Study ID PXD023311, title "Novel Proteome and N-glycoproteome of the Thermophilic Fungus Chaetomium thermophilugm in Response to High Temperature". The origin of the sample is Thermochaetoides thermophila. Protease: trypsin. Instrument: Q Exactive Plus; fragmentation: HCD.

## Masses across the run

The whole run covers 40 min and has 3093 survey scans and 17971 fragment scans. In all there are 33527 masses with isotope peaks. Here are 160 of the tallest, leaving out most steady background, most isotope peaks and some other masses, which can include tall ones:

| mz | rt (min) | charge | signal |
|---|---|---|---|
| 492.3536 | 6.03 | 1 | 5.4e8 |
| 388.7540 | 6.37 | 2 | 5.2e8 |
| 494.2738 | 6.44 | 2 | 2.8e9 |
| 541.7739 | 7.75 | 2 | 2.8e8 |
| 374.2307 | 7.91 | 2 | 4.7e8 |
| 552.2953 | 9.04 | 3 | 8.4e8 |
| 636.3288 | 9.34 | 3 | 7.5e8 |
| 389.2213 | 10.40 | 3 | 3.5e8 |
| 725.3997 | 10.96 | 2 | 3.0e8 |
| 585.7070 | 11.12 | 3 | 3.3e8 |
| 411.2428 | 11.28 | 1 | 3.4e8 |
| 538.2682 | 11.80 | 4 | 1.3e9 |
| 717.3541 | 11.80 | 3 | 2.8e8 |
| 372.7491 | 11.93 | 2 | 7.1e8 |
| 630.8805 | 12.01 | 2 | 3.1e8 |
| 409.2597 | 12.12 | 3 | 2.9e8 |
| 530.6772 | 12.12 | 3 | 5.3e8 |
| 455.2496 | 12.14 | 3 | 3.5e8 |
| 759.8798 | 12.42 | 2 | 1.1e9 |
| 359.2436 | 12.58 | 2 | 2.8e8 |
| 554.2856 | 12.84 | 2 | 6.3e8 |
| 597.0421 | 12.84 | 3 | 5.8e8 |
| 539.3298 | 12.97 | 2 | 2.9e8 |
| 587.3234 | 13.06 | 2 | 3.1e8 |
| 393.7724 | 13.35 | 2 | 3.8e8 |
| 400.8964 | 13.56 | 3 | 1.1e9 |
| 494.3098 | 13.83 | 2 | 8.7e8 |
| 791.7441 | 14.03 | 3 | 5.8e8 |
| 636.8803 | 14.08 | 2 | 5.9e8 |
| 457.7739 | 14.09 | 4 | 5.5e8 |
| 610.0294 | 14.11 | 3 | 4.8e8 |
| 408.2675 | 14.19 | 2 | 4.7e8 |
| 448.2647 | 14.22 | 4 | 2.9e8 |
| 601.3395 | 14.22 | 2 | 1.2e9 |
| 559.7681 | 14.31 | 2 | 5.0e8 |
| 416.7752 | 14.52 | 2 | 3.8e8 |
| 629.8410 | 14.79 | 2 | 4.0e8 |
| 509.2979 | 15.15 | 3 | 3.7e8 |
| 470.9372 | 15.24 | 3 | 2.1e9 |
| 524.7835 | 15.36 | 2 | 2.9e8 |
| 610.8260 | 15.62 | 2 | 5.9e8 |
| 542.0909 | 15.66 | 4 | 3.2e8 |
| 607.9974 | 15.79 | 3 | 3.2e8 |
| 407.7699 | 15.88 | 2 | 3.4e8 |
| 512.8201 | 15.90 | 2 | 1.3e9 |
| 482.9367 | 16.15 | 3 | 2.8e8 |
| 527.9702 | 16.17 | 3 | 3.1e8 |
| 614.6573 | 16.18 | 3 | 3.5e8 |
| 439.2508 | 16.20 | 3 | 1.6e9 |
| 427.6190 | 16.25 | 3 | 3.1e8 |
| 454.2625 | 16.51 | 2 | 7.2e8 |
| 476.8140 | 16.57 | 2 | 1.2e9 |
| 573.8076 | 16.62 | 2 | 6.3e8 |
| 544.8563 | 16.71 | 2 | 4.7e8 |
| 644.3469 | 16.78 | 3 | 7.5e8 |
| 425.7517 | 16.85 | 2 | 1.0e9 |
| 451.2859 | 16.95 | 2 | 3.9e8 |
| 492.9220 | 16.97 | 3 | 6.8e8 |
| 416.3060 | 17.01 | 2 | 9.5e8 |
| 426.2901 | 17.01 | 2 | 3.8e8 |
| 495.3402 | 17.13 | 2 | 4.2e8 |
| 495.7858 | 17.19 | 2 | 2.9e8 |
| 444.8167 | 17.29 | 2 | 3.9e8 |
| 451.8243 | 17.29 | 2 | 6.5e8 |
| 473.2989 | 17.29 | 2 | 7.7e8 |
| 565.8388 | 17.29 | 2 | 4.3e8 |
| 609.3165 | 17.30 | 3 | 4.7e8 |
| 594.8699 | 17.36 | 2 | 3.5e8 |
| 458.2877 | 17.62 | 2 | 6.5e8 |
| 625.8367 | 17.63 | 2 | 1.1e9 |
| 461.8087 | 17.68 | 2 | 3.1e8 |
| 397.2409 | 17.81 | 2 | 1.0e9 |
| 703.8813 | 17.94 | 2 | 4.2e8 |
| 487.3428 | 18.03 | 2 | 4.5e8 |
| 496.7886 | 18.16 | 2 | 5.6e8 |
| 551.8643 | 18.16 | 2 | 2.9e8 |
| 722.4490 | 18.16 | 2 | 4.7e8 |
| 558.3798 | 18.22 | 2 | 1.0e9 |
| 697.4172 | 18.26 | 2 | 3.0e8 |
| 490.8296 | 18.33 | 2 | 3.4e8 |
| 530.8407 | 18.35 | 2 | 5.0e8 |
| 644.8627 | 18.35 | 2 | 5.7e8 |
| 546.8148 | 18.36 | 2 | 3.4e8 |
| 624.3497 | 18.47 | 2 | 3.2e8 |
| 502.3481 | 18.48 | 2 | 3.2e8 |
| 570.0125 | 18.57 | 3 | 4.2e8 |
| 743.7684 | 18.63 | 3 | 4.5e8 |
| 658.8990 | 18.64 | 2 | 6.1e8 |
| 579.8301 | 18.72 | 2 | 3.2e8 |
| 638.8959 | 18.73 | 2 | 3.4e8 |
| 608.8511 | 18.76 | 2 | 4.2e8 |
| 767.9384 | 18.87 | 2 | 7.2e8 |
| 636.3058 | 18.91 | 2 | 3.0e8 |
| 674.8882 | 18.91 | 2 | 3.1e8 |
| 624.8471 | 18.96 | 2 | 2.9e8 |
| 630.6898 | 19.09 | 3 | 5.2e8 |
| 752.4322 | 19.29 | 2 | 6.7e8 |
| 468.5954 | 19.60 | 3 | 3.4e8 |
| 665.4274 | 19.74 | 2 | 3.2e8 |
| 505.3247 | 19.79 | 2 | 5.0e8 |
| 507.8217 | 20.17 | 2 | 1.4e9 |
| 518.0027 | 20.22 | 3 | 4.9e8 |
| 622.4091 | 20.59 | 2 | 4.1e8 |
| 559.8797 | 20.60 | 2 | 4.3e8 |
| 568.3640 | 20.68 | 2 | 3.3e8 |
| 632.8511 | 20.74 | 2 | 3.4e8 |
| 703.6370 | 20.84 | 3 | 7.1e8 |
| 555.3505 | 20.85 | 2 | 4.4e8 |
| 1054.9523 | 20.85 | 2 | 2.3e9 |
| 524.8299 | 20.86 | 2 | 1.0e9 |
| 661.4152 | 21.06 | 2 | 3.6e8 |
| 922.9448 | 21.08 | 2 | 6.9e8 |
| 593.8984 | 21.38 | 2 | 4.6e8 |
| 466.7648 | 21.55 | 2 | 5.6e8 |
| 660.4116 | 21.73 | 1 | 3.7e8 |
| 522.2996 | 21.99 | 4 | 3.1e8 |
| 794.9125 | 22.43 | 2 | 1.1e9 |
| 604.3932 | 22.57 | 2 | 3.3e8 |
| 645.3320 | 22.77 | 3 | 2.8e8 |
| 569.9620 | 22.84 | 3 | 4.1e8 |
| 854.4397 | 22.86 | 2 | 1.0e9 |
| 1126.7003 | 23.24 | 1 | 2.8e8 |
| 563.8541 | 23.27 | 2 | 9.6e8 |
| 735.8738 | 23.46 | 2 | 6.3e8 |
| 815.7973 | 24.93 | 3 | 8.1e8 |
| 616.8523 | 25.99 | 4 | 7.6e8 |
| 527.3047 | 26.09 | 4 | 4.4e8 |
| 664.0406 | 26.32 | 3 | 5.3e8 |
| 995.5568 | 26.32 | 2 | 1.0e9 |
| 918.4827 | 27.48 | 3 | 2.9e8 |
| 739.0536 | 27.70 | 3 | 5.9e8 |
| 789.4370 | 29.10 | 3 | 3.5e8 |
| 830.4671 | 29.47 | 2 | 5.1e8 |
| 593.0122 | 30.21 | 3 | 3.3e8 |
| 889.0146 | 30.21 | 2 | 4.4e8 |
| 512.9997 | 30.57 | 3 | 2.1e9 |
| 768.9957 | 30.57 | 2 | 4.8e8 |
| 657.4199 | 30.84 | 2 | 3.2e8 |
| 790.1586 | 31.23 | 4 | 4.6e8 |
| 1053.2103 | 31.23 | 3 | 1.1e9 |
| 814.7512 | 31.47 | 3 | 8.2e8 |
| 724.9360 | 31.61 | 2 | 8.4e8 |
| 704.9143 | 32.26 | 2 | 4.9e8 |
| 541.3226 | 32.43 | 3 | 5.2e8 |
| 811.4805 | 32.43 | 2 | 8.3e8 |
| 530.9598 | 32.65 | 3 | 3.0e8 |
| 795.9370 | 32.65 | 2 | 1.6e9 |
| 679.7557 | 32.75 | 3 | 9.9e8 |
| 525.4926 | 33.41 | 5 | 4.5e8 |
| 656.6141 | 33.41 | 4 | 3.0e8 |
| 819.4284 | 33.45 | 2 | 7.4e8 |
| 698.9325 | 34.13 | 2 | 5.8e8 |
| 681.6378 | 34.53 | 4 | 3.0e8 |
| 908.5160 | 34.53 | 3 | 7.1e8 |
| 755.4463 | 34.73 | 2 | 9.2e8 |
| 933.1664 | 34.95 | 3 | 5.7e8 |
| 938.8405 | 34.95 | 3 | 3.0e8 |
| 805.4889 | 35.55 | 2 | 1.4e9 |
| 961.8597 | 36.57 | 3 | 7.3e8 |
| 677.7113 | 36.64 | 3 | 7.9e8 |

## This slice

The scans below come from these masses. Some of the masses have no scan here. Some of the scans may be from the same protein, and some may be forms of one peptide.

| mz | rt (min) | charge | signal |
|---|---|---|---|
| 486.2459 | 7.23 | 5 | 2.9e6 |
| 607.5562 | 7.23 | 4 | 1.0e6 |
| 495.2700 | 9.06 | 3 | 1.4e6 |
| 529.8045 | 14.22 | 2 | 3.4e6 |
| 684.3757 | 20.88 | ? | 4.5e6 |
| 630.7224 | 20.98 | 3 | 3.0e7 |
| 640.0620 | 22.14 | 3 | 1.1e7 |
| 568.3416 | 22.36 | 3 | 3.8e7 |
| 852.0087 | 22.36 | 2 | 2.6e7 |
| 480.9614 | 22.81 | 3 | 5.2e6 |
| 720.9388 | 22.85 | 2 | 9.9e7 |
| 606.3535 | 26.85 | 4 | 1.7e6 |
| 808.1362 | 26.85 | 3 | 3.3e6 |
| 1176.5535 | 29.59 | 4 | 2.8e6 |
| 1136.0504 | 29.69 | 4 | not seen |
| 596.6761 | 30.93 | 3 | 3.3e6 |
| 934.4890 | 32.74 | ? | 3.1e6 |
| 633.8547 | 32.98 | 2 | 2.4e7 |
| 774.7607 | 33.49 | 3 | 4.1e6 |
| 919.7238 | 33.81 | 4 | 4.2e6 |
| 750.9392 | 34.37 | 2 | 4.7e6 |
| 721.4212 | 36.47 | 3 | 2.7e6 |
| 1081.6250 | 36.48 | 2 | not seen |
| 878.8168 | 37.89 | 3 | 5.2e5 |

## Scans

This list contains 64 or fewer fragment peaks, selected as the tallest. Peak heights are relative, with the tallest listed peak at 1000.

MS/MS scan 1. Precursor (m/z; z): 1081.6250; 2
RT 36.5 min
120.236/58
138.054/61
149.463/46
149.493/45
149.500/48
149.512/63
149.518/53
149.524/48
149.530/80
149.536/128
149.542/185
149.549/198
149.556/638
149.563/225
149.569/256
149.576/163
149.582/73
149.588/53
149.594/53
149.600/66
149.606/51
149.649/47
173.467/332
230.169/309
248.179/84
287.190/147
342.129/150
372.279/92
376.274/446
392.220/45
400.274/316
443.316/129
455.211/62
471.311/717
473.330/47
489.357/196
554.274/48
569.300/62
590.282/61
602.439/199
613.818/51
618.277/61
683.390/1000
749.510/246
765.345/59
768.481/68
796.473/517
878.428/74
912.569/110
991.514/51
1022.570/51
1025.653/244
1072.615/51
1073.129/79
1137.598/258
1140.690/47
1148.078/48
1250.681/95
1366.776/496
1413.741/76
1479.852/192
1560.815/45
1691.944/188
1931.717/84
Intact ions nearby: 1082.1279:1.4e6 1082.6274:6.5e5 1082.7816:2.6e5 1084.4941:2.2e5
Proposed peptide: [+229.1629]-GLAPDIPEDLYFLIK[+229.1629] [firm, 99%]
From: 40S ribosomal protein S13-like protein (CTHT_0003530, G0RZM9, Chaetomium thermophilum)
Identified fragments: 683.390 [b5], 471.311 [b3], 796.473 [b6], 1366.776 [y9], 376.274 [y1], 400.274 [b2], 230.169 [whole tag], 1137.598 [b9], 749.510 [y4], 1025.653 [y6], 602.439 [y3], 489.357 [y2], 1479.852 [y10], 1691.944 [y12], 342.129 [int PED], 287.190 [b1], 443.316 [a3], 912.569 [y5], 1250.681 [b10], 372.279 [a2], 1413.741 [b11], 768.481 [a6], 455.211 [int DIPE], 618.277 [int PEDLY], 765.345 [int PEDLYF], 1072.615 [precursor-H2O^2+], 1022.570 [b8], 1140.690 [y7], 1560.815 [b12]

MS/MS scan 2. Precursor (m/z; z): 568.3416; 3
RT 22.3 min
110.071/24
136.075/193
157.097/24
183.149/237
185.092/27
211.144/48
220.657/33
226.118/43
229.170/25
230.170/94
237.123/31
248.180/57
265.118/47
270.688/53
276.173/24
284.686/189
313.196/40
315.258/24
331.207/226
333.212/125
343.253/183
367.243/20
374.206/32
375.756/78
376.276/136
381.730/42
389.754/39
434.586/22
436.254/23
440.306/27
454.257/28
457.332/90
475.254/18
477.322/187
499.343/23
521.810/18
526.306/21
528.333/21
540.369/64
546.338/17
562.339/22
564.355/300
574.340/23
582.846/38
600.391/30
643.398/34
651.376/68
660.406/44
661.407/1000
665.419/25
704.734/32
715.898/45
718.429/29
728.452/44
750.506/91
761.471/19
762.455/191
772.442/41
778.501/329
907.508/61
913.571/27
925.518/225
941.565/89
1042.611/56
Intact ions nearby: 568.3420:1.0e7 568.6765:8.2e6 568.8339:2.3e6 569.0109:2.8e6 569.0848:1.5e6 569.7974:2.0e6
Proposed peptide: [+229.1629]-LPQPIYTPSTK[+229.1629] [firm, 99%]
From: Phosphoribosylaminoimidazole-succinocarboxamide synthase (CTHT_0064510, G0SEP7, Chaetomium thermophilum)
Identified fragments: 661.407 [y4], 778.501 [b5], 564.355 [y3], 183.149 [int PI-CO], 331.207 [y4^2+], 925.518 [y6], 136.075 [Y immonium], 762.455 [y5], 477.322 [y2], 343.253 [b1], 376.276 [y1], 230.170 [whole tag], 750.506 [a5], 941.565 [b6], 540.369 [a3], 907.508 [y6-H2O], 1042.611 [b7], 211.144 [int PI], 265.118 [int YT], 226.118 [int PQ], 381.730 [y5^2+], 643.398 [y4-H2O], 374.206 [int PIY], 237.123 [int YT-CO], 454.257 [y6-H2O^2+], 440.306 [b2], 185.092 [int PS], 913.571 [a6], 665.419 [b4], 157.097 [int PS-CO], 315.258 [a1], 436.254 [int PQPI], 562.339 [precursor-H2O^3+], 761.471 [b5-NH3], 475.254 [int PIYT], 546.338 [y3-H2O]

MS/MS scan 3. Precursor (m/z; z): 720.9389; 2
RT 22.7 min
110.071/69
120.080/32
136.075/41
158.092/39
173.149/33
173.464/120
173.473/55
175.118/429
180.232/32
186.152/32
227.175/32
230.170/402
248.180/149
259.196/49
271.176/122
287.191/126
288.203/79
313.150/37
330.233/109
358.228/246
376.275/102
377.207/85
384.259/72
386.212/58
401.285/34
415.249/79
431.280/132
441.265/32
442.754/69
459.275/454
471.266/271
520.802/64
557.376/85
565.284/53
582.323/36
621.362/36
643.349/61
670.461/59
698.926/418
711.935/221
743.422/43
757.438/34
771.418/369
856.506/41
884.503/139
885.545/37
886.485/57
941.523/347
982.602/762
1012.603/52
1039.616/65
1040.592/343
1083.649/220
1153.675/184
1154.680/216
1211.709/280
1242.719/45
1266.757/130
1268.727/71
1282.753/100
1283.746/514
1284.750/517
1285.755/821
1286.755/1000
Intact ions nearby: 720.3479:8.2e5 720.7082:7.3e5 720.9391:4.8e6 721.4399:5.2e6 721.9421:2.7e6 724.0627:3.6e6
Proposed peptide: [+229.1629]-GATPSQIGVILR [firm, 99%]
From: 40S ribosomal protein S13-like protein (CTHT_0003530, G0RZM9, Chaetomium thermophilum)
Identified fragments: 982.602 [y9], 459.275 [b3], 175.118 [y1], 230.170 [whole tag], 771.418 [b6], 941.523 [b8], 1040.592 [b9], 358.228 [b2], 711.935 [precursor-H2O^2+], 1083.649 [y10], 1154.680 [y11], 1153.675 [b10], 884.503 [b7], 431.280 [a3], 1266.757 [b11], 287.191 [b1], 271.176 [y2-NH3], 330.233 [a2], 557.376 [y5], 288.203 [y2], 384.259 [y3-NH3], 670.461 [y6], 1012.603 [a9], 259.196 [a1], 743.422 [a6], 856.506 [a7], 158.092 [y1-NH3], 885.545 [y8], 313.150 [int PSQ], 582.323 [int PSQIGV], 401.285 [y3], 441.265 [b3-H2O], 227.175 [int IL]

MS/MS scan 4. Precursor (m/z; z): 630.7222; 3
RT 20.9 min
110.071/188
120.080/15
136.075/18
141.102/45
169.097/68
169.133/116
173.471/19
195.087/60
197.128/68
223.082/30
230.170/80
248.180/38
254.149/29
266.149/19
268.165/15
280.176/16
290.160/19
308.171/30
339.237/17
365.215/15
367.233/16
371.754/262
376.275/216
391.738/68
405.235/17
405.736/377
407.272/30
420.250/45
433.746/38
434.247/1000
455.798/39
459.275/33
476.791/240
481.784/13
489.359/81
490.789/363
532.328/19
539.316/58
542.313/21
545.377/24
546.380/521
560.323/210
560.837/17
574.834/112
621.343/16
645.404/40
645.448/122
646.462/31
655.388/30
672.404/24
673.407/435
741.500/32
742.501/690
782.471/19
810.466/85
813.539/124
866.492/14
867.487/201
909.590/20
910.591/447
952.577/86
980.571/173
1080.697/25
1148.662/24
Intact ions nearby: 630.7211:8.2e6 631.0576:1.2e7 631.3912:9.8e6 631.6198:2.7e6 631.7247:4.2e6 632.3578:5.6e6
Proposed peptide: [+229.1629]-TQTIHGLPAPVGLK[+229.1629] [firm, 99%]
From: Phosphoribosylaminoimidazole-succinocarboxamide synthase (CTHT_0064510, G0SEP7, Chaetomium thermophilum)
Identified fragments: 434.247 [b6^2+], 742.501 [y5], 546.380 [y3], 910.591 [y7], 673.407 [b4], 405.736 [b5^2+], 490.789 [b7^2+], 371.754 [y5^2+], 376.275 [y1], 560.323 [b3], 867.487 [b6], 110.071 [H immonium], 980.571 [b7], 813.539 [y6], 645.448 [y4], 169.133 [int PV-CO], 574.834 [b9^2+], 952.577 [a7], 810.466 [b5], 489.359 [y2], 230.170 [whole tag], 197.128 [int PV], 169.097 [int PA], 195.087 [int HG], 539.316 [b8^2+], 141.102 [int PA-CO], 455.798 [y7^2+], 459.275 [b2], 308.171 [int IHG], 407.272 [y6^2+], 254.149 [int PVG], 1080.697 [y9], 1148.662 [b9], 542.313 [b3-H2O], 266.149 [int PAP], 532.328 [a3], 782.471 [a5], 367.233 [int PVGL], 268.165 [int GLP], 365.215 [int PAPV], 481.784 [b7-H2O^2+]

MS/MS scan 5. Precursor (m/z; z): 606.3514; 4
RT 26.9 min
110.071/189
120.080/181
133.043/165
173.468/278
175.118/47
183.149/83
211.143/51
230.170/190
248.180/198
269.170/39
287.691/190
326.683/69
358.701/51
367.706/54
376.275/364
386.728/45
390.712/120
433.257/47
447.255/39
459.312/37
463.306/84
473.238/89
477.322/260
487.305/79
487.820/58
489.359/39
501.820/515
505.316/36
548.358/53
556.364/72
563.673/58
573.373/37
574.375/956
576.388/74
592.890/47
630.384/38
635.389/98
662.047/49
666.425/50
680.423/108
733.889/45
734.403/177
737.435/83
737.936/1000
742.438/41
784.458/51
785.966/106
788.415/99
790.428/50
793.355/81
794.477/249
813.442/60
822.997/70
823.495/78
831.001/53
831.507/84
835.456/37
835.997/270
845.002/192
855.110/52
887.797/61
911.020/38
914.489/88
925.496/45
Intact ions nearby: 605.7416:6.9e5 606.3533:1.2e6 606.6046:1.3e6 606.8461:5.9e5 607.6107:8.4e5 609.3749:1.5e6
Proposed peptide: [+229.1629]-NLSTK[+229.1629]PLFDLTC[+57.0215]PTK[+229.1629] [firm, 99%]
From: Uncharacterized protein (CTHT_0071830, G0SFR4, Chaetomium thermophilum)
Identified fragments: 737.936 [b9^2+], 574.375 [y3], 501.820 [b5^2+], 376.275 [y1], 835.997 [b11-H2O^2+], 477.322 [y2], 794.477 [b10^2+], 845.002 [b11^2+], 287.691 [y3^2+], 230.170 [whole tag], 120.080 [F immonium], 734.403 [y4], 133.043 [C(cam) immonium], 680.423 [b8^2+], 785.966 [b10-NH3^2+], 473.238 [int PLFD], 183.149 [int PL-CO], 556.364 [y3-H2O], 367.706 [y4^2+], 211.143 [int PL], 358.701 [y4-H2O^2+], 835.456 [y5], 459.312 [y2-H2O]

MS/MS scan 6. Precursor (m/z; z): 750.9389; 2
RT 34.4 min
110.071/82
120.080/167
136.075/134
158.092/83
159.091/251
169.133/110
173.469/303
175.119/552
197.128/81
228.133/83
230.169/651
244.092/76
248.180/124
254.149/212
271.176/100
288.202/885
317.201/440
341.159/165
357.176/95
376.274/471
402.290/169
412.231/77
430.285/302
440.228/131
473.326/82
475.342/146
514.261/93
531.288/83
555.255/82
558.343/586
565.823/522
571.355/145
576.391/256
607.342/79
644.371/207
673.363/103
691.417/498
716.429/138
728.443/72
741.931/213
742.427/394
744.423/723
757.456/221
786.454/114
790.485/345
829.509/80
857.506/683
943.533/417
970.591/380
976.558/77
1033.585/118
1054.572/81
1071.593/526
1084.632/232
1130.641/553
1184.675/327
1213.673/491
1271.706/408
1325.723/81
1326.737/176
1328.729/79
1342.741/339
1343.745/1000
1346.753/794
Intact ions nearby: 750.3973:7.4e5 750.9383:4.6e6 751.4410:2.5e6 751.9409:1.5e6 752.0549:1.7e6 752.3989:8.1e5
Proposed peptide: [+229.1629]-SIQWILNEIR [firm, 99%]
From: glycerol-3-phosphate dehydrogenase (CTHT_0001210, G0RZ04, Chaetomium thermophilum)
Identified fragments: 288.202 [y2], 744.423 [b4], 857.506 [b5], 230.169 [whole tag], 558.343 [b3], 175.119 [y1], 1071.593 [y8], 1213.673 [b8], 317.201 [b1], 943.533 [y7], 742.427 [precursor-NH3^2+], 970.591 [b6], 1184.675 [y9], 430.285 [b2], 159.091 [W immonium], 1084.632 [b7], 757.456 [y6], 741.931 [precursor-H2O^2+], 644.371 [y5], 402.290 [a2], 716.429 [a4], 271.176 [y2-NH3], 357.176 [int LNE], 514.261 [y4-NH3], 228.133 [int LN], 531.288 [y4], 158.092 [y1-NH3], 1054.572 [y8-NH3], 829.509 [a5], 244.092 [int NE]

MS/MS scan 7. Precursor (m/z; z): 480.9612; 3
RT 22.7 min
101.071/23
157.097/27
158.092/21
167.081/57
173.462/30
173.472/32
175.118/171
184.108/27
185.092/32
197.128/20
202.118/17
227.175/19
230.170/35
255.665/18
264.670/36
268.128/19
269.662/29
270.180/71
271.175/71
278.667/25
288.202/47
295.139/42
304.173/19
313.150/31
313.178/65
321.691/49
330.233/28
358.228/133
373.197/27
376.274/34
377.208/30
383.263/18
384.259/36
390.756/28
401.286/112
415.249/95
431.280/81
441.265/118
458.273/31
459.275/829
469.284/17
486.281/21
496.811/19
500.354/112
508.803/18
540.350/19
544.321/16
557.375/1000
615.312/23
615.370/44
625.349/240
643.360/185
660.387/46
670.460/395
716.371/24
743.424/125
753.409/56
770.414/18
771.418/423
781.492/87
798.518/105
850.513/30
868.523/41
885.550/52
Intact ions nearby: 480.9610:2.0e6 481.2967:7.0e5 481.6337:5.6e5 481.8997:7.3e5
Same neutral mass as scan 3, at another charge and at about the same time. Shared peaks include that scan's b3, b6, y1, y2, y3, y5, y6 and y8.
Proposed peptide: [+229.1629]-GATPSQIGVILR [firm, 99%]
From: 40S ribosomal protein S13-like protein (CTHT_0003530, G0RZM9, Chaetomium thermophilum)
Identified fragments: 557.375 [y5], 459.275 [b3], 771.418 [b6], 670.460 [y6], 625.349 [b5-H2O], 643.360 [b5], 175.118 [y1], 358.228 [b2], 743.424 [a6], 441.265 [b3-H2O], 401.286 [y3], 500.354 [y4], 798.518 [y7], 781.492 [y7-NH3], 431.280 [a3], 270.180 [int IGV], 271.175 [y2-NH3], 167.081 [int PS-H2O], 753.409 [b6-H2O], 885.550 [y8], 288.202 [y2], 295.139 [int PSQ-H2O], 868.523 [y8-NH3], 384.259 [y3-NH3], 230.170 [whole tag], 185.092 [int PS], 313.150 [int PSQ], 330.233 [a2], 157.097 [int GV], 101.071 [Q immonium], 158.092 [y1-NH3], 540.350 [y5-NH3], 227.175 [int IL], 383.263 [int IGVI]

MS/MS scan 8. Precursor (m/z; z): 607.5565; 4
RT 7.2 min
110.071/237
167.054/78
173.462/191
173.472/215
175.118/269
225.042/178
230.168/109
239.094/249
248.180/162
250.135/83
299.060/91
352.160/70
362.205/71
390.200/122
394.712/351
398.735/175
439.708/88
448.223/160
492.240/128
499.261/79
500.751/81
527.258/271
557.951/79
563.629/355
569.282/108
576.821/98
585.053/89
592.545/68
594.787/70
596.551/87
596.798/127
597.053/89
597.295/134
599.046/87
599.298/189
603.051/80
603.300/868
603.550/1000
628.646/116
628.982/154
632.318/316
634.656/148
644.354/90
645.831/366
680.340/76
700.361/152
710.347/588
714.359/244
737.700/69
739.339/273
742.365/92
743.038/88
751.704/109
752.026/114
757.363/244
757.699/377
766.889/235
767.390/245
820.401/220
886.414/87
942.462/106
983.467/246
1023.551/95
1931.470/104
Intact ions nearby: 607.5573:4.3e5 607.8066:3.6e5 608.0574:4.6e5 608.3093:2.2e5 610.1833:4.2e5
Proposed peptide: [+229.1629]-C[+57.0215]HPDRLPANHPDRPQMTR [firm, 99%]
From: J domain-containing protein (CTHT_0059270, G0SD81, Chaetomium thermophilum)
Identified fragments: 603.550 [precursor-NH3^4+ M+1], 603.300 [precursor-NH3^4+], 710.347 [y12^2+], 645.831 [b9^2+], 563.629 [y14^3+], 394.712 [y6^2+], 632.318 [y5], 739.339 [b4], 527.258 [b2], 175.118 [y1], 983.467 [y8-NH3], 767.390 [y13^2+ M+1], 714.359 [b10^2+], 110.071 [H immonium], 766.889 [y13^2+], 820.401 [b12^2+], 599.298 [b13^3+], 448.223 [b5^2+], 492.240 [y8-NH3^2+], 390.200 [b1], 230.168 [whole tag], 751.704 [b17^3+], 569.282 [y9^2+], 942.462 [y16-NH3^2+], 439.708 [b5-NH3^2+], 886.414 [y7-NH3], 500.751 [y8^2+], 603.051 [precursor-H2O^4+], 499.261 [a2], 362.205 [a1]

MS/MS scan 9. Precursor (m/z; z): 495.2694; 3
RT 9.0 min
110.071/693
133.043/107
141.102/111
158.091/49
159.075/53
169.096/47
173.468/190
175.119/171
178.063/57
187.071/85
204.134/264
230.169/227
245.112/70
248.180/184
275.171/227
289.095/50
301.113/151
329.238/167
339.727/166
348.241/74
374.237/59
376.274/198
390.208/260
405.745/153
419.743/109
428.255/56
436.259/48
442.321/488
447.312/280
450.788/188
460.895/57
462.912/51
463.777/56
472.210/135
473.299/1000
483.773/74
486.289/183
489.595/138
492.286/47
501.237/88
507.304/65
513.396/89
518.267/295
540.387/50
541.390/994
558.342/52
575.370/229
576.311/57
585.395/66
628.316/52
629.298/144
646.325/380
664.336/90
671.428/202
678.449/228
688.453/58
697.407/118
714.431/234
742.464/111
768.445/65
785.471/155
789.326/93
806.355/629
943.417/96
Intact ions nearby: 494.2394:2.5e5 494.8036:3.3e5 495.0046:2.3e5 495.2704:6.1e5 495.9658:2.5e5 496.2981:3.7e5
Proposed peptide: [+229.1629]-VLVHC[+57.0215]QQGASR [firm, 99%]
From: protein-tyrosine-phosphatase (CTHT_0025490, G0S5Z7, Chaetomium thermophilum)
Identified fragments: 541.390 [b3], 110.071 [H immonium], 806.355 [y7], 442.321 [b2], 646.325 [y6], 518.267 [y5], 390.208 [y4], 678.449 [b4], 230.169 [whole tag], 175.119 [y1], 329.238 [b1], 339.727 [b4^2+], 629.298 [y6-NH3], 489.595 [precursor-NH3^3+], 472.210 [y8^2+], 419.743 [b5^2+], 133.043 [C(cam) immonium], 943.417 [y8], 789.326 [y7-NH3], 513.396 [a3], 501.237 [y5-NH3], 483.773 [b6^2+], 576.311 [b8^2+], 159.075 [int AS], 628.316 [y6-H2O], 289.095 [int C[+57.0215]Q], 158.091 [y1-NH3]

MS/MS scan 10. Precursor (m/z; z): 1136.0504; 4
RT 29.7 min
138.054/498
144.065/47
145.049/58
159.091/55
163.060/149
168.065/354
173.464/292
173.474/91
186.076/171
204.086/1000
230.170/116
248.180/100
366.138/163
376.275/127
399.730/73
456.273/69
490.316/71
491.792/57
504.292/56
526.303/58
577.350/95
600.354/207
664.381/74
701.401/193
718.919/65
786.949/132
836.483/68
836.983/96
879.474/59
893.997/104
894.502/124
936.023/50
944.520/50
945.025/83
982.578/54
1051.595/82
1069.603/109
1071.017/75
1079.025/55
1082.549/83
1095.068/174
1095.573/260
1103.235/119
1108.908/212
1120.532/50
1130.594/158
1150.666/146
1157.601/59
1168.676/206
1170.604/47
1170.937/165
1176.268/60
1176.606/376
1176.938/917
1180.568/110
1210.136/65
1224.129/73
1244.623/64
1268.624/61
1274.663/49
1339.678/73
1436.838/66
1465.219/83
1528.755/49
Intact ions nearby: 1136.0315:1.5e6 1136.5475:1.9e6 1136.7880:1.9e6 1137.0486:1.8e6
Proposed peptide: [+229.1629]-AIADTPLASVPIGHVDTWDAWTN[+1216.4229]SSNK[+229.1629] [good, 90%]
From: Uncharacterized protein (CTHT_0071830, G0SFR4, Chaetomium thermophilum)
Identified fragments: 204.086 [oxonium HexNAc], 1176.938 [Y1^3+ M+1], 138.054 [oxonium HexNAc fragment], 1176.606 [Y1^3+], 168.065 [oxonium HexNAc-2H2O], 1095.573 [b19^2+ M+1], 1108.908 [Y0^3+], 600.354 [b4], 1168.676 [b10], 701.401 [b5], 1095.068 [b19^2+], 186.076 [oxonium HexNAc-H2O], 366.138 [oxonium HexHexNAc], 1130.594 [b20^2+], 1150.666 [b10-H2O], 786.949 [b14^2+], 376.275 [y1], 894.502 [b16^2+ M+1], 230.170 [whole tag], 1069.603 [b9], 893.997 [b16^2+], 836.983 [b15^2+ M+1], 577.350 [y3], 945.025 [b17^2+ M+1], 1051.595 [b9-H2O], 664.381 [y4], 490.316 [y2], 836.483 [b15^2+], 879.474 [y6], 504.292 [int PIGHV], 1079.025 [y17^2+], 159.091 [W immonium], 982.578 [b8], 944.520 [b17^2+], 144.065 [oxonium HexNAc fragment]

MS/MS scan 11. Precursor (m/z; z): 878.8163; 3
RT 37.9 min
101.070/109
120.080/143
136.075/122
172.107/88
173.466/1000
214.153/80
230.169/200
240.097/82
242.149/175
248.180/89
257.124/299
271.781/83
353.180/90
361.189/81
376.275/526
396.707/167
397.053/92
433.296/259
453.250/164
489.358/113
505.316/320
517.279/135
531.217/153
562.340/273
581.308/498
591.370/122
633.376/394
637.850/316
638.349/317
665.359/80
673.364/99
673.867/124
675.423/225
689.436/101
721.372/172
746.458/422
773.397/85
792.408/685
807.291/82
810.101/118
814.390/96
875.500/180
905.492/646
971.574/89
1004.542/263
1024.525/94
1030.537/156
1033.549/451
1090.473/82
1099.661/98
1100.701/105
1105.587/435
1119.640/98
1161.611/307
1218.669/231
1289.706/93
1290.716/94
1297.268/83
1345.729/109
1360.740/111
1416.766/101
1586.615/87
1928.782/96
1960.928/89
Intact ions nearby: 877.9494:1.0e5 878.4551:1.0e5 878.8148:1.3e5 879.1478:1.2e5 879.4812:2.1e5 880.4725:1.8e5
Proposed peptide: [+229.1629]-TFENALQQLAALTEELQEK[+229.1629] [firm, 99%]
From: Putative exocyst complex component sec10 protein (CTHT_0059750, G0SEU6, Chaetomium thermophilum)
Identified fragments: 792.408 [b5], 905.492 [b6], 376.275 [y1], 1033.549 [b7], 1105.587 [y7], 746.458 [y4], 633.376 [y3], 505.316 [y2], 1161.611 [b8], 257.124 [int QQ], 1004.542 [y6], 1218.669 [y8], 230.169 [whole tag], 875.500 [y5], 242.149 [int LQ], 721.372 [b4], 120.080 [F immonium], 1360.740 [y10], 101.070 [Q immonium], 1345.729 [b10], 1416.766 [b11], 1290.716 [y9 M+1], 1289.706 [y9], 214.153 [int LQ-CO]

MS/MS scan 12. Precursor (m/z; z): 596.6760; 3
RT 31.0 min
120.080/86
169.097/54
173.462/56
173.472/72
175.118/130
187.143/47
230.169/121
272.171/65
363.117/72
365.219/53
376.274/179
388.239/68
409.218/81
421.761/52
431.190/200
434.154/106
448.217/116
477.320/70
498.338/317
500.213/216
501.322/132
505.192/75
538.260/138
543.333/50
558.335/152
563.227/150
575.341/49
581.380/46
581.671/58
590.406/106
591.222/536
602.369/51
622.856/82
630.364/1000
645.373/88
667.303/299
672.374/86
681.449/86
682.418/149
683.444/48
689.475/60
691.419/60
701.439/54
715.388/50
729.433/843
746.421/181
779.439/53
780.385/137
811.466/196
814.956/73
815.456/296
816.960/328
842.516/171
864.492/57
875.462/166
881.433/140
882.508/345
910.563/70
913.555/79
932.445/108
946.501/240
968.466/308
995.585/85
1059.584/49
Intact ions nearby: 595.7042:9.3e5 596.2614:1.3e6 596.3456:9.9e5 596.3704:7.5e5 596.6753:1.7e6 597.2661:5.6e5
Proposed peptide: [+229.1629]-SAIEVLAETM[+15.9949]PILR [firm, 99%]
From: L-lactate dehydrogenase (cytochrome) (CTHT_0032370, G0S561, Chaetomium thermophilum)
Identified fragments: 630.364 [b4], 729.433 [b5], 882.508 [y8-CH4SO], 498.338 [y4], 946.501 [y8], 811.466 [y7-CH4SO], 746.421 [y6], 842.516 [b6], 875.462 [y7], 501.322 [b3], 175.118 [y1], 230.169 [whole tag], 645.373 [y5], 995.585 [y9-CH4SO], 913.555 [b7], 388.239 [b2], 701.439 [a5], 602.369 [a4], 575.341 [precursor-CH4SO^3+], 1059.584 [y9], 581.380 [y5-CH4SO]

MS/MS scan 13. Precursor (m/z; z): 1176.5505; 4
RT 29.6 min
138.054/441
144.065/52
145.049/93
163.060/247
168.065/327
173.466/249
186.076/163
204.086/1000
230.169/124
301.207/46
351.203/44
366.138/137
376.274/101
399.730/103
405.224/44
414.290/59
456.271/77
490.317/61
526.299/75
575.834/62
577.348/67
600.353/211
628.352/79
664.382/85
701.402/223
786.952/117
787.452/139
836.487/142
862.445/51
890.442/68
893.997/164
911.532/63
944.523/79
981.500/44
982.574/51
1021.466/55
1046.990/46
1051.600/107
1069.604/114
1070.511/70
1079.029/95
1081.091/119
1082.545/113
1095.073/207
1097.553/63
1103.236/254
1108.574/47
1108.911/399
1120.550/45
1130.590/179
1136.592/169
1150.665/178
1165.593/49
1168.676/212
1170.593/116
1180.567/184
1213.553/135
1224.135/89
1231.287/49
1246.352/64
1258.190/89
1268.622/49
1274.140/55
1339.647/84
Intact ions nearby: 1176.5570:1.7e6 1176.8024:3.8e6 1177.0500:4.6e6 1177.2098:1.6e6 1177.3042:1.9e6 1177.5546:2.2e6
Proposed peptide: not identified

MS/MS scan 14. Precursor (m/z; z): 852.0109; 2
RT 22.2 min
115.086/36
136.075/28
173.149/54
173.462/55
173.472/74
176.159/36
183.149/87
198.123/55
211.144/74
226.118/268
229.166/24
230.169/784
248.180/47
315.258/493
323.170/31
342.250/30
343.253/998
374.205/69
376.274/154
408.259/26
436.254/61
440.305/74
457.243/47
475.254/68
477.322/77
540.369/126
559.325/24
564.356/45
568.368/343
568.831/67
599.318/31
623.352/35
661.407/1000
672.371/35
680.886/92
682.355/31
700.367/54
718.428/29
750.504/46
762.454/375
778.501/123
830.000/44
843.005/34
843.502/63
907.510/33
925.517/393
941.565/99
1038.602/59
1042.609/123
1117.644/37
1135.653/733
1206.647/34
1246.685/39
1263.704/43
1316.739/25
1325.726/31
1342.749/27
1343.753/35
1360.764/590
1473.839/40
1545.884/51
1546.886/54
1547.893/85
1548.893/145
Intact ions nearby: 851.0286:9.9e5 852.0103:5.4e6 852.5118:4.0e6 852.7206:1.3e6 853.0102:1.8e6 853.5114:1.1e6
The same neutral mass as scan 2, in a different charge state and at about the same time. Shared peaks include scan 2's b6, b7, y1, y2, y3, y4, y5 and y6.
Proposed peptide: [+229.1629]-LPQPIYTPSTK[+229.1629] [firm, 99%]
From: Phosphoribosylaminoimidazole-succinocarboxamide synthase (CTHT_0064510, G0SEP7, Chaetomium thermophilum)
Identified fragments: 661.407 [y4], 343.253 [b1], 230.169 [whole tag], 1135.653 [y8], 1360.764 [y10], 315.258 [a1], 925.517 [y6], 762.454 [y5], 568.368 [b3], 226.118 [int PQ], 376.274 [y1], 540.369 [a3], 778.501 [b5], 1042.609 [b7], 941.565 [b6], 680.886 [y10^2+], 183.149 [int PI-CO], 477.322 [y2], 211.144 [int PI], 440.305 [b2], 374.205 [int PIY], 475.254 [int PIYT], 843.502 [precursor-NH3^2+], 436.254 [int PQPI], 1038.602 [y7], 198.123 [int PQ-CO], 700.367 [int PQPIYT], 750.504 [a5], 564.356 [y3], 1263.704 [y9], 1246.685 [y9-NH3], 1117.644 [y8-H2O], 672.371 [y10-NH3^2+], 623.352 [y9-H2O^2+], 1343.753 [y10-H2O M+1], 843.005 [precursor-H2O^2+], 907.510 [y6-H2O], 323.170 [int PQP], 599.318 [int PQPIY], 136.075 [Y immonium], 1342.749 [y10-H2O], 559.325 [y8-H2O^2+]

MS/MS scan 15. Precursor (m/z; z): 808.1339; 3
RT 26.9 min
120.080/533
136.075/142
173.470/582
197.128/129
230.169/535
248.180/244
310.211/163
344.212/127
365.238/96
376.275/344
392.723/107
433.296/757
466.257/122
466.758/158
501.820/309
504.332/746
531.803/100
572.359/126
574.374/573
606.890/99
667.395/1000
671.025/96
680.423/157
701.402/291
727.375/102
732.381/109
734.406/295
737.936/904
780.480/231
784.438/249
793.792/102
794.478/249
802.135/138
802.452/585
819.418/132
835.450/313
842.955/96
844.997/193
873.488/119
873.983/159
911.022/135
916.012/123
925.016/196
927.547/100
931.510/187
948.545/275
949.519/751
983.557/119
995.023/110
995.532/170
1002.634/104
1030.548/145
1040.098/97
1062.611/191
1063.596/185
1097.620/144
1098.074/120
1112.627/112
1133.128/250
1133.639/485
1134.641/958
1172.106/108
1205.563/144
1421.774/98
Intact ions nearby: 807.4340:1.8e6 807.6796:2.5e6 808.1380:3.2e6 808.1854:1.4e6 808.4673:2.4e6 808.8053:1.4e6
Same neutral mass as scan 5, at another charge and at about the same time. Shared peaks include that scan's b8^2+, b9^2+, b10^2+, b11^2+, y1, y3, y4 and y5.
Proposed peptide: [+229.1629]-NLSTK[+229.1629]PLFDLTC[+57.0215]PTK[+229.1629] [firm, 99%]
From: Uncharacterized protein (CTHT_0071830, G0SFR4, Chaetomium thermophilum)
Identified fragments: 737.936 [b9^2+], 574.374 [y3], 230.169 [whole tag], 120.080 [F immonium], 376.275 [y1], 835.450 [y5], 501.820 [b5^2+], 734.406 [y4], 948.545 [y6], 794.478 [b10^2+], 925.016 [b12^2+], 844.997 [b11^2+], 931.510 [y6-NH3], 680.423 [b8^2+], 802.135 [precursor-H2O^3+], 344.212 [b1], 916.012 [b12-H2O^2+], 466.257 [y6-NH3^2+], 983.557 [y13^2+], 1002.634 [b5], 606.890 [b7^2+], 1040.098 [y14^2+]

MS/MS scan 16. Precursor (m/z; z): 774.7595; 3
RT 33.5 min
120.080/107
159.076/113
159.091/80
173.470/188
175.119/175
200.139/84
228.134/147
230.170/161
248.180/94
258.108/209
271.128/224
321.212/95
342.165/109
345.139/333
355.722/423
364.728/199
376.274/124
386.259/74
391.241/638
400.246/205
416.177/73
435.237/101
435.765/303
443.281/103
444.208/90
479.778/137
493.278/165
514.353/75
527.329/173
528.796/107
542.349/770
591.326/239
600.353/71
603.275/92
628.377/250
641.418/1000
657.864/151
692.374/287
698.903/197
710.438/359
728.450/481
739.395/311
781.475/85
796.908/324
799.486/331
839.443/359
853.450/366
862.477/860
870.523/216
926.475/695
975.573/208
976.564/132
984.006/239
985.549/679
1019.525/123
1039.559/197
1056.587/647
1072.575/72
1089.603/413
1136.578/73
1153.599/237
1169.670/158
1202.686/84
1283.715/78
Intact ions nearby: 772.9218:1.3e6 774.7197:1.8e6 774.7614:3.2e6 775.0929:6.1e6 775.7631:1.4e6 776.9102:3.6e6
Proposed peptide: [+229.1629]-GVGVVSAADALNLSFTGVM[+15.9949]LR [firm, 99%]
From: NADH-ubiquinone oxidoreductase 49 kDa subunit-like protein (CTHT_0057080, G0SCG0, Chaetomium thermophilum)
Identified fragments: 641.418 [b5], 862.477 [y8-CH4SO], 542.349 [b4], 926.475 [y8], 985.549 [b9], 1056.587 [b10], 728.450 [b6], 1089.603 [y10-CH4SO], 710.438 [b6-H2O], 839.443 [y7], 345.139 [int SAAD], 799.486 [b7], 692.374 [y6], 628.377 [y6-CH4SO], 591.326 [y5], 1153.599 [y10], 870.523 [b8], 258.108 [int AAD], 1039.559 [y9], 175.119 [y1], 527.329 [y5-CH4SO], 230.170 [whole tag], 1169.670 [b11], 228.134 [int LN], 159.076 [int SA], 120.080 [F immonium], 443.281 [b3], 435.237 [y3], 781.475 [b7-H2O], 200.139 [int LN-CO], 1202.686 [y11-CH4SO], 1283.715 [b12], 514.353 [a4], 386.259 [b2], 1136.578 [y10-NH3]

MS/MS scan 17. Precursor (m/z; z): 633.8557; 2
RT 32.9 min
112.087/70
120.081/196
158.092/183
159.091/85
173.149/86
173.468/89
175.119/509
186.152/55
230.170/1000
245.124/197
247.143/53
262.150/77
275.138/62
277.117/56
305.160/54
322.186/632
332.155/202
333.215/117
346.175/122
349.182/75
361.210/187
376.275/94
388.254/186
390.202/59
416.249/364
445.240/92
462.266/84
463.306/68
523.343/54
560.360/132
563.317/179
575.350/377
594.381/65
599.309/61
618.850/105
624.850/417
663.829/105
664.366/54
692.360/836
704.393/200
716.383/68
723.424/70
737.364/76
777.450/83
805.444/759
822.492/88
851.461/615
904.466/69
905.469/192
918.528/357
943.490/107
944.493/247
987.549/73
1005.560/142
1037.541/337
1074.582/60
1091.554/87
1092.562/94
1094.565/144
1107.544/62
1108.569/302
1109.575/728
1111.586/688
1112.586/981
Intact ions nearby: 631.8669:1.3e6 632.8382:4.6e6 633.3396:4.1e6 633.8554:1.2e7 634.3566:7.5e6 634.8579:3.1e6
Proposed peptide: [+229.1629]-WFEILSSR [firm, 99%]
From: Phosphoribosylaminoimidazole-succinocarboxamide synthase (CTHT_0064510, G0SEP7, Chaetomium thermophilum)
Identified fragments: 230.170 [whole tag], 692.360 [b3], 805.444 [b4], 851.461 [y7], 175.119 [y1], 624.850 [precursor-H2O^2+], 575.350 [y5], 416.249 [b1], 918.528 [b5], 332.155 [y3-NH3], 704.393 [y6], 245.124 [y2-NH3], 120.081 [F immonium], 388.254 [a1], 158.092 [y1-NH3], 563.317 [b2], 1005.560 [b6], 445.240 [y4-NH3], 159.091 [W immonium], 462.266 [y4], 777.450 [a4], 262.150 [y2], 349.182 [y3], 987.549 [b6-H2O], 112.087 [R-NH3 immonium], 1074.582 [b7-H2O], 390.202 [int FEI], 277.117 [int FE], 664.366 [a3]

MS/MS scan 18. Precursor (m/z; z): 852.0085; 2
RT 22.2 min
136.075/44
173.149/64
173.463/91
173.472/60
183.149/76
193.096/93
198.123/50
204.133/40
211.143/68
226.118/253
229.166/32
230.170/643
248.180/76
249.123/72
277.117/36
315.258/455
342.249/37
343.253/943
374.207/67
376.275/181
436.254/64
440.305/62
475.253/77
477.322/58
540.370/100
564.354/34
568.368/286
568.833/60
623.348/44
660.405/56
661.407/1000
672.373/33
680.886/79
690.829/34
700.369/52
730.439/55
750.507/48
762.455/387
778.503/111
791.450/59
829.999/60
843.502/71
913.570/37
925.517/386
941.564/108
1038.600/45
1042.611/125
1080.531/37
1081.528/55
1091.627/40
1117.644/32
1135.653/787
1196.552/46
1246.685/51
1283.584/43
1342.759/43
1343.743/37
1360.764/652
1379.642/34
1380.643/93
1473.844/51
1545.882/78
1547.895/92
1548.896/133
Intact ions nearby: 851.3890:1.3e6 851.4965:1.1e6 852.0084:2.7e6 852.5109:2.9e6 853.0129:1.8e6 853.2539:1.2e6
Same neutral mass as scan 2, at another charge and at about the same time. Shared peaks include that scan's b6, b7, y1, y2, y3, y4, y5 and y6.
Proposed peptide: [+229.1629]-LPQPIYTPSTK[+229.1629] [firm, 99%]
From: Phosphoribosylaminoimidazole-succinocarboxamide synthase (CTHT_0064510, G0SEP7, Chaetomium thermophilum)
Identified fragments: 661.407 [y4], 343.253 [b1], 1135.653 [y8], 1360.764 [y10], 230.170 [whole tag], 315.258 [a1], 762.455 [y5], 925.517 [y6], 568.368 [b3], 226.118 [int PQ], 376.275 [y1], 1042.611 [b7], 778.503 [b5], 941.564 [b6], 540.370 [a3], 680.886 [y10^2+], 475.253 [int PIYT], 183.149 [int PI-CO], 843.502 [precursor-NH3^2+], 211.143 [int PI], 374.207 [int PIY], 436.254 [int PQPI], 440.305 [b2], 477.322 [y2], 700.369 [int PQPIYT], 1246.685 [y9-NH3], 198.123 [int PQ-CO], 750.507 [a5], 1038.600 [y7], 136.075 [Y immonium], 623.348 [y9-H2O^2+], 1342.759 [y10-H2O], 1343.743 [y10-NH3], 913.570 [a6], 564.354 [y3], 672.373 [y10-NH3^2+], 1117.644 [y8-H2O]

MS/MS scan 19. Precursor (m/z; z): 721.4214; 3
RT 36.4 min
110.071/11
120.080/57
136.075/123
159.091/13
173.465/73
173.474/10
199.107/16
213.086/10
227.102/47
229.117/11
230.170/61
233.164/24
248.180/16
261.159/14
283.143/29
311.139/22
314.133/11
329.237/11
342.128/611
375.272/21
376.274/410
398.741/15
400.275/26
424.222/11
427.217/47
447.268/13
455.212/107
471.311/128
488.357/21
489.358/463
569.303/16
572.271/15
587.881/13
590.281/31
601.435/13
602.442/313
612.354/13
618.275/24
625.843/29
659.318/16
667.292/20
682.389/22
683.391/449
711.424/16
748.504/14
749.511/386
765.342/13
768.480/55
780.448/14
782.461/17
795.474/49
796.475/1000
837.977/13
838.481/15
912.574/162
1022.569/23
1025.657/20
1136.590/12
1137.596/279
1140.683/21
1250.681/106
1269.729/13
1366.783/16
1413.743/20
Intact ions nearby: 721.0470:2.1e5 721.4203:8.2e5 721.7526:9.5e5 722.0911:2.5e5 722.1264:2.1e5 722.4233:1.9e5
Same neutral mass as scan 1, at another charge and at about the same time. The peaks in common include that scan's y1, y2, y3, y4, y5, y6, y7 and y9.
Proposed peptide: [+229.1629]-GLAPDIPEDLYFLIK[+229.1629] [firm, 99%]
From: 40S ribosomal protein S13-like protein (CTHT_0003530, G0RZM9, Chaetomium thermophilum)
Identified fragments: 796.475 [b6], 342.128 [int PED], 489.358 [y2], 683.391 [b5], 376.274 [y1], 749.511 [y4], 602.442 [y3], 1137.596 [b9], 912.574 [y5], 471.311 [b3], 136.075 [Y immonium], 455.212 [int DIPE], 1250.681 [b10], 230.170 [whole tag], 120.080 [F immonium], 768.480 [a6], 227.102 [int PE], 283.143 [int YF-CO], 400.275 [b2], 618.275 [int PEDLY], 233.164 [int FL-CO], 1022.569 [b8], 311.139 [int YF], 1140.683 [y7], 667.292 [int PDIPED], 1413.743 [b11], 1025.657 [y6], 1366.783 [y9], 199.107 [int PE-CO], 261.159 [int FL], 1269.729 [y8], 765.342 [int PEDLYF], 229.117 [int DI], 424.222 [int LYF], 213.086 [int PD]

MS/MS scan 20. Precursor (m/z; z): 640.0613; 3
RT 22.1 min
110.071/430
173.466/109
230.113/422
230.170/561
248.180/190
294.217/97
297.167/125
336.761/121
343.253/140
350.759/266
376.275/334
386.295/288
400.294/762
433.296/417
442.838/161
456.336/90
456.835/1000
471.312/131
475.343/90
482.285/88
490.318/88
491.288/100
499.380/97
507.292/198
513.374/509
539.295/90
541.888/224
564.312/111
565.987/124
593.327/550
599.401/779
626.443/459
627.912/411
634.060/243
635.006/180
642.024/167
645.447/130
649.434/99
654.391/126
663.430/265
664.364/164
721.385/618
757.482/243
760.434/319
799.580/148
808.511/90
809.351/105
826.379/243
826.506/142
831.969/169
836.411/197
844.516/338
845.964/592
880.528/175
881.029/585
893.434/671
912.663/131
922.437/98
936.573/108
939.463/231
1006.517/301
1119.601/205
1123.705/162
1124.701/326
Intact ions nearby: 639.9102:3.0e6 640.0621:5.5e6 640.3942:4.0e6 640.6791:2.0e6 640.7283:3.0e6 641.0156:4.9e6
Proposed peptide: [+229.1629]-K[+229.1629]LVLLGDGAC[+57.0215]GK[+229.1629] [tentative, 50%]; alternatively [+229.1629]-K[+229.1629]LVIIGDGAC[+57.0215]GK[+229.1629] [tentative, 50%]
Mass alone cannot separate the I and L versions.
From: GTP-binding protein RHO3 (CTHT_0001180, G0RZ01, Chaetomium thermophilum)
Identified fragments for the first candidate: 456.835 [b4^2+], 599.401 [b7^2+], 400.294 [b3^2+], 893.434 [y7], 721.385 [y5], 230.170 [whole tag], 593.327 [y3], 513.374 [b5^2+], 433.296 [y2], 627.912 [b8^2+], 376.275 [y1], 1006.517 [y8], 350.759 [b2^2+], 663.430 [b9^2+], 634.060 [precursor-H2O^3+], 541.888 [b6^2+], 1119.601 [y9], 836.411 [y6], 664.364 [y4], 799.580 [b3], 912.663 [b4], 297.167 [y3^2+], 294.217 [b1^2+]

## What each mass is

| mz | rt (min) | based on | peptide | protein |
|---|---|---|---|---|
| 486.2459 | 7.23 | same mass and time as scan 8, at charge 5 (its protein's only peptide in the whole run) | [+229.1629]-C[+57.0215]HPDRLPANHPDRPQMTR | J domain-containing protein (G0SD81) (rests on one peptide) |
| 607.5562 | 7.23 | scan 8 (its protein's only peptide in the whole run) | [+229.1629]-C[+57.0215]HPDRLPANHPDRPQMTR | J domain-containing protein (G0SD81) (rests on one peptide) |
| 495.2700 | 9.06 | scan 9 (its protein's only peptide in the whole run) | [+229.1629]-VLVHC[+57.0215]QQGASR | protein-tyrosine-phosphatase (G0S5Z7) (rests on one peptide) |
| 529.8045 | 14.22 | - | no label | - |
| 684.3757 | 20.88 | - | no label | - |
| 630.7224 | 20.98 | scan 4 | [+229.1629]-TQTIHGLPAPVGLK[+229.1629] | Phosphoribosylaminoimidazole-succinocarboxamide synthase (G0SEP7) |
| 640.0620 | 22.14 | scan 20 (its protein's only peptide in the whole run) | [+229.1629]-K[+229.1629]LVLLGDGAC[+57.0215]GK[+229.1629] (I or L uncertain) | GTP-binding protein RHO3 (G0RZ01) (rests on one peptide) |
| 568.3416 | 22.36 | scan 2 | [+229.1629]-LPQPIYTPSTK[+229.1629] | Phosphoribosylaminoimidazole-succinocarboxamide synthase (G0SEP7) |
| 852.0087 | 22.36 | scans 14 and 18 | [+229.1629]-LPQPIYTPSTK[+229.1629] | Phosphoribosylaminoimidazole-succinocarboxamide synthase (G0SEP7) |
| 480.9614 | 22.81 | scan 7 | [+229.1629]-GATPSQIGVILR | 40S ribosomal protein S13-like protein (G0RZM9) |
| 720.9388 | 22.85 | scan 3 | [+229.1629]-GATPSQIGVILR | 40S ribosomal protein S13-like protein (G0RZM9) |
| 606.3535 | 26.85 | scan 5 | [+229.1629]-NLSTK[+229.1629]PLFDLTC[+57.0215]PTK[+229.1629] | Uncharacterized protein (G0SFR4) |
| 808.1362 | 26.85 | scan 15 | [+229.1629]-NLSTK[+229.1629]PLFDLTC[+57.0215]PTK[+229.1629] | Uncharacterized protein (G0SFR4) |
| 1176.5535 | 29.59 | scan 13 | no label | - |
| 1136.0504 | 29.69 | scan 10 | [+229.1629]-AIADTPLASVPIGHVDTWDAWTN[+1216.4229]SSNK[+229.1629] | Uncharacterized protein (G0SFR4) |
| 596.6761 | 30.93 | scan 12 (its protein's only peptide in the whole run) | [+229.1629]-SAIEVLAETM[+15.9949]PILR | L-lactate dehydrogenase (cytochrome) (G0S561) (rests on one peptide) |
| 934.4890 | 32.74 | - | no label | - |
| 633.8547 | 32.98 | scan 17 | [+229.1629]-WFEILSSR | Phosphoribosylaminoimidazole-succinocarboxamide synthase (G0SEP7) |
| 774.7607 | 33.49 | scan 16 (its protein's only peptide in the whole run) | [+229.1629]-GVGVVSAADALNLSFTGVM[+15.9949]LR | NADH-ubiquinone oxidoreductase 49 kDa subunit-like protein (G0SCG0) (rests on one peptide) |
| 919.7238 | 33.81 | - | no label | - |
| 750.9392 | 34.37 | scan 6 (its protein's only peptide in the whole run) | [+229.1629]-SIQWILNEIR | glycerol-3-phosphate dehydrogenase (G0RZ04) (rests on one peptide) |
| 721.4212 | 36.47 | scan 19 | [+229.1629]-GLAPDIPEDLYFLIK[+229.1629] | 40S ribosomal protein S13-like protein (G0RZM9) |
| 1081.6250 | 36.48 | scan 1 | [+229.1629]-GLAPDIPEDLYFLIK[+229.1629] | 40S ribosomal protein S13-like protein (G0RZM9) |
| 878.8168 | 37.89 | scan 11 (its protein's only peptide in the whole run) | [+229.1629]-TFENALQQLAALTEELQEK[+229.1629] | Putative exocyst complex component sec10 protein (G0SEU6) (rests on one peptide) |

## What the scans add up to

- Scans 1, 3, 7 and 19: 2 peptides of 40S ribosomal protein S13-like protein (CTHT_0003530, G0RZM9, Chaetomium thermophilum). These scans cover residues 44-55 and 79-93 of its 151 residues.
- Scans 2, 4, 14, 17 and 18: 3 peptides of Phosphoribosylaminoimidazole-succinocarboxamide synthase (CTHT_0064510, G0SEP7, Chaetomium thermophilum). These scans cover residues 58-65, 125-138 and 143-153 of its 302 residues.
- Scans 5, 10 and 15: 2 peptides of Uncharacterized protein (CTHT_0071830, G0SFR4, Chaetomium thermophilum). These scans cover residues 164-190 and 301-315 of its 394 residues.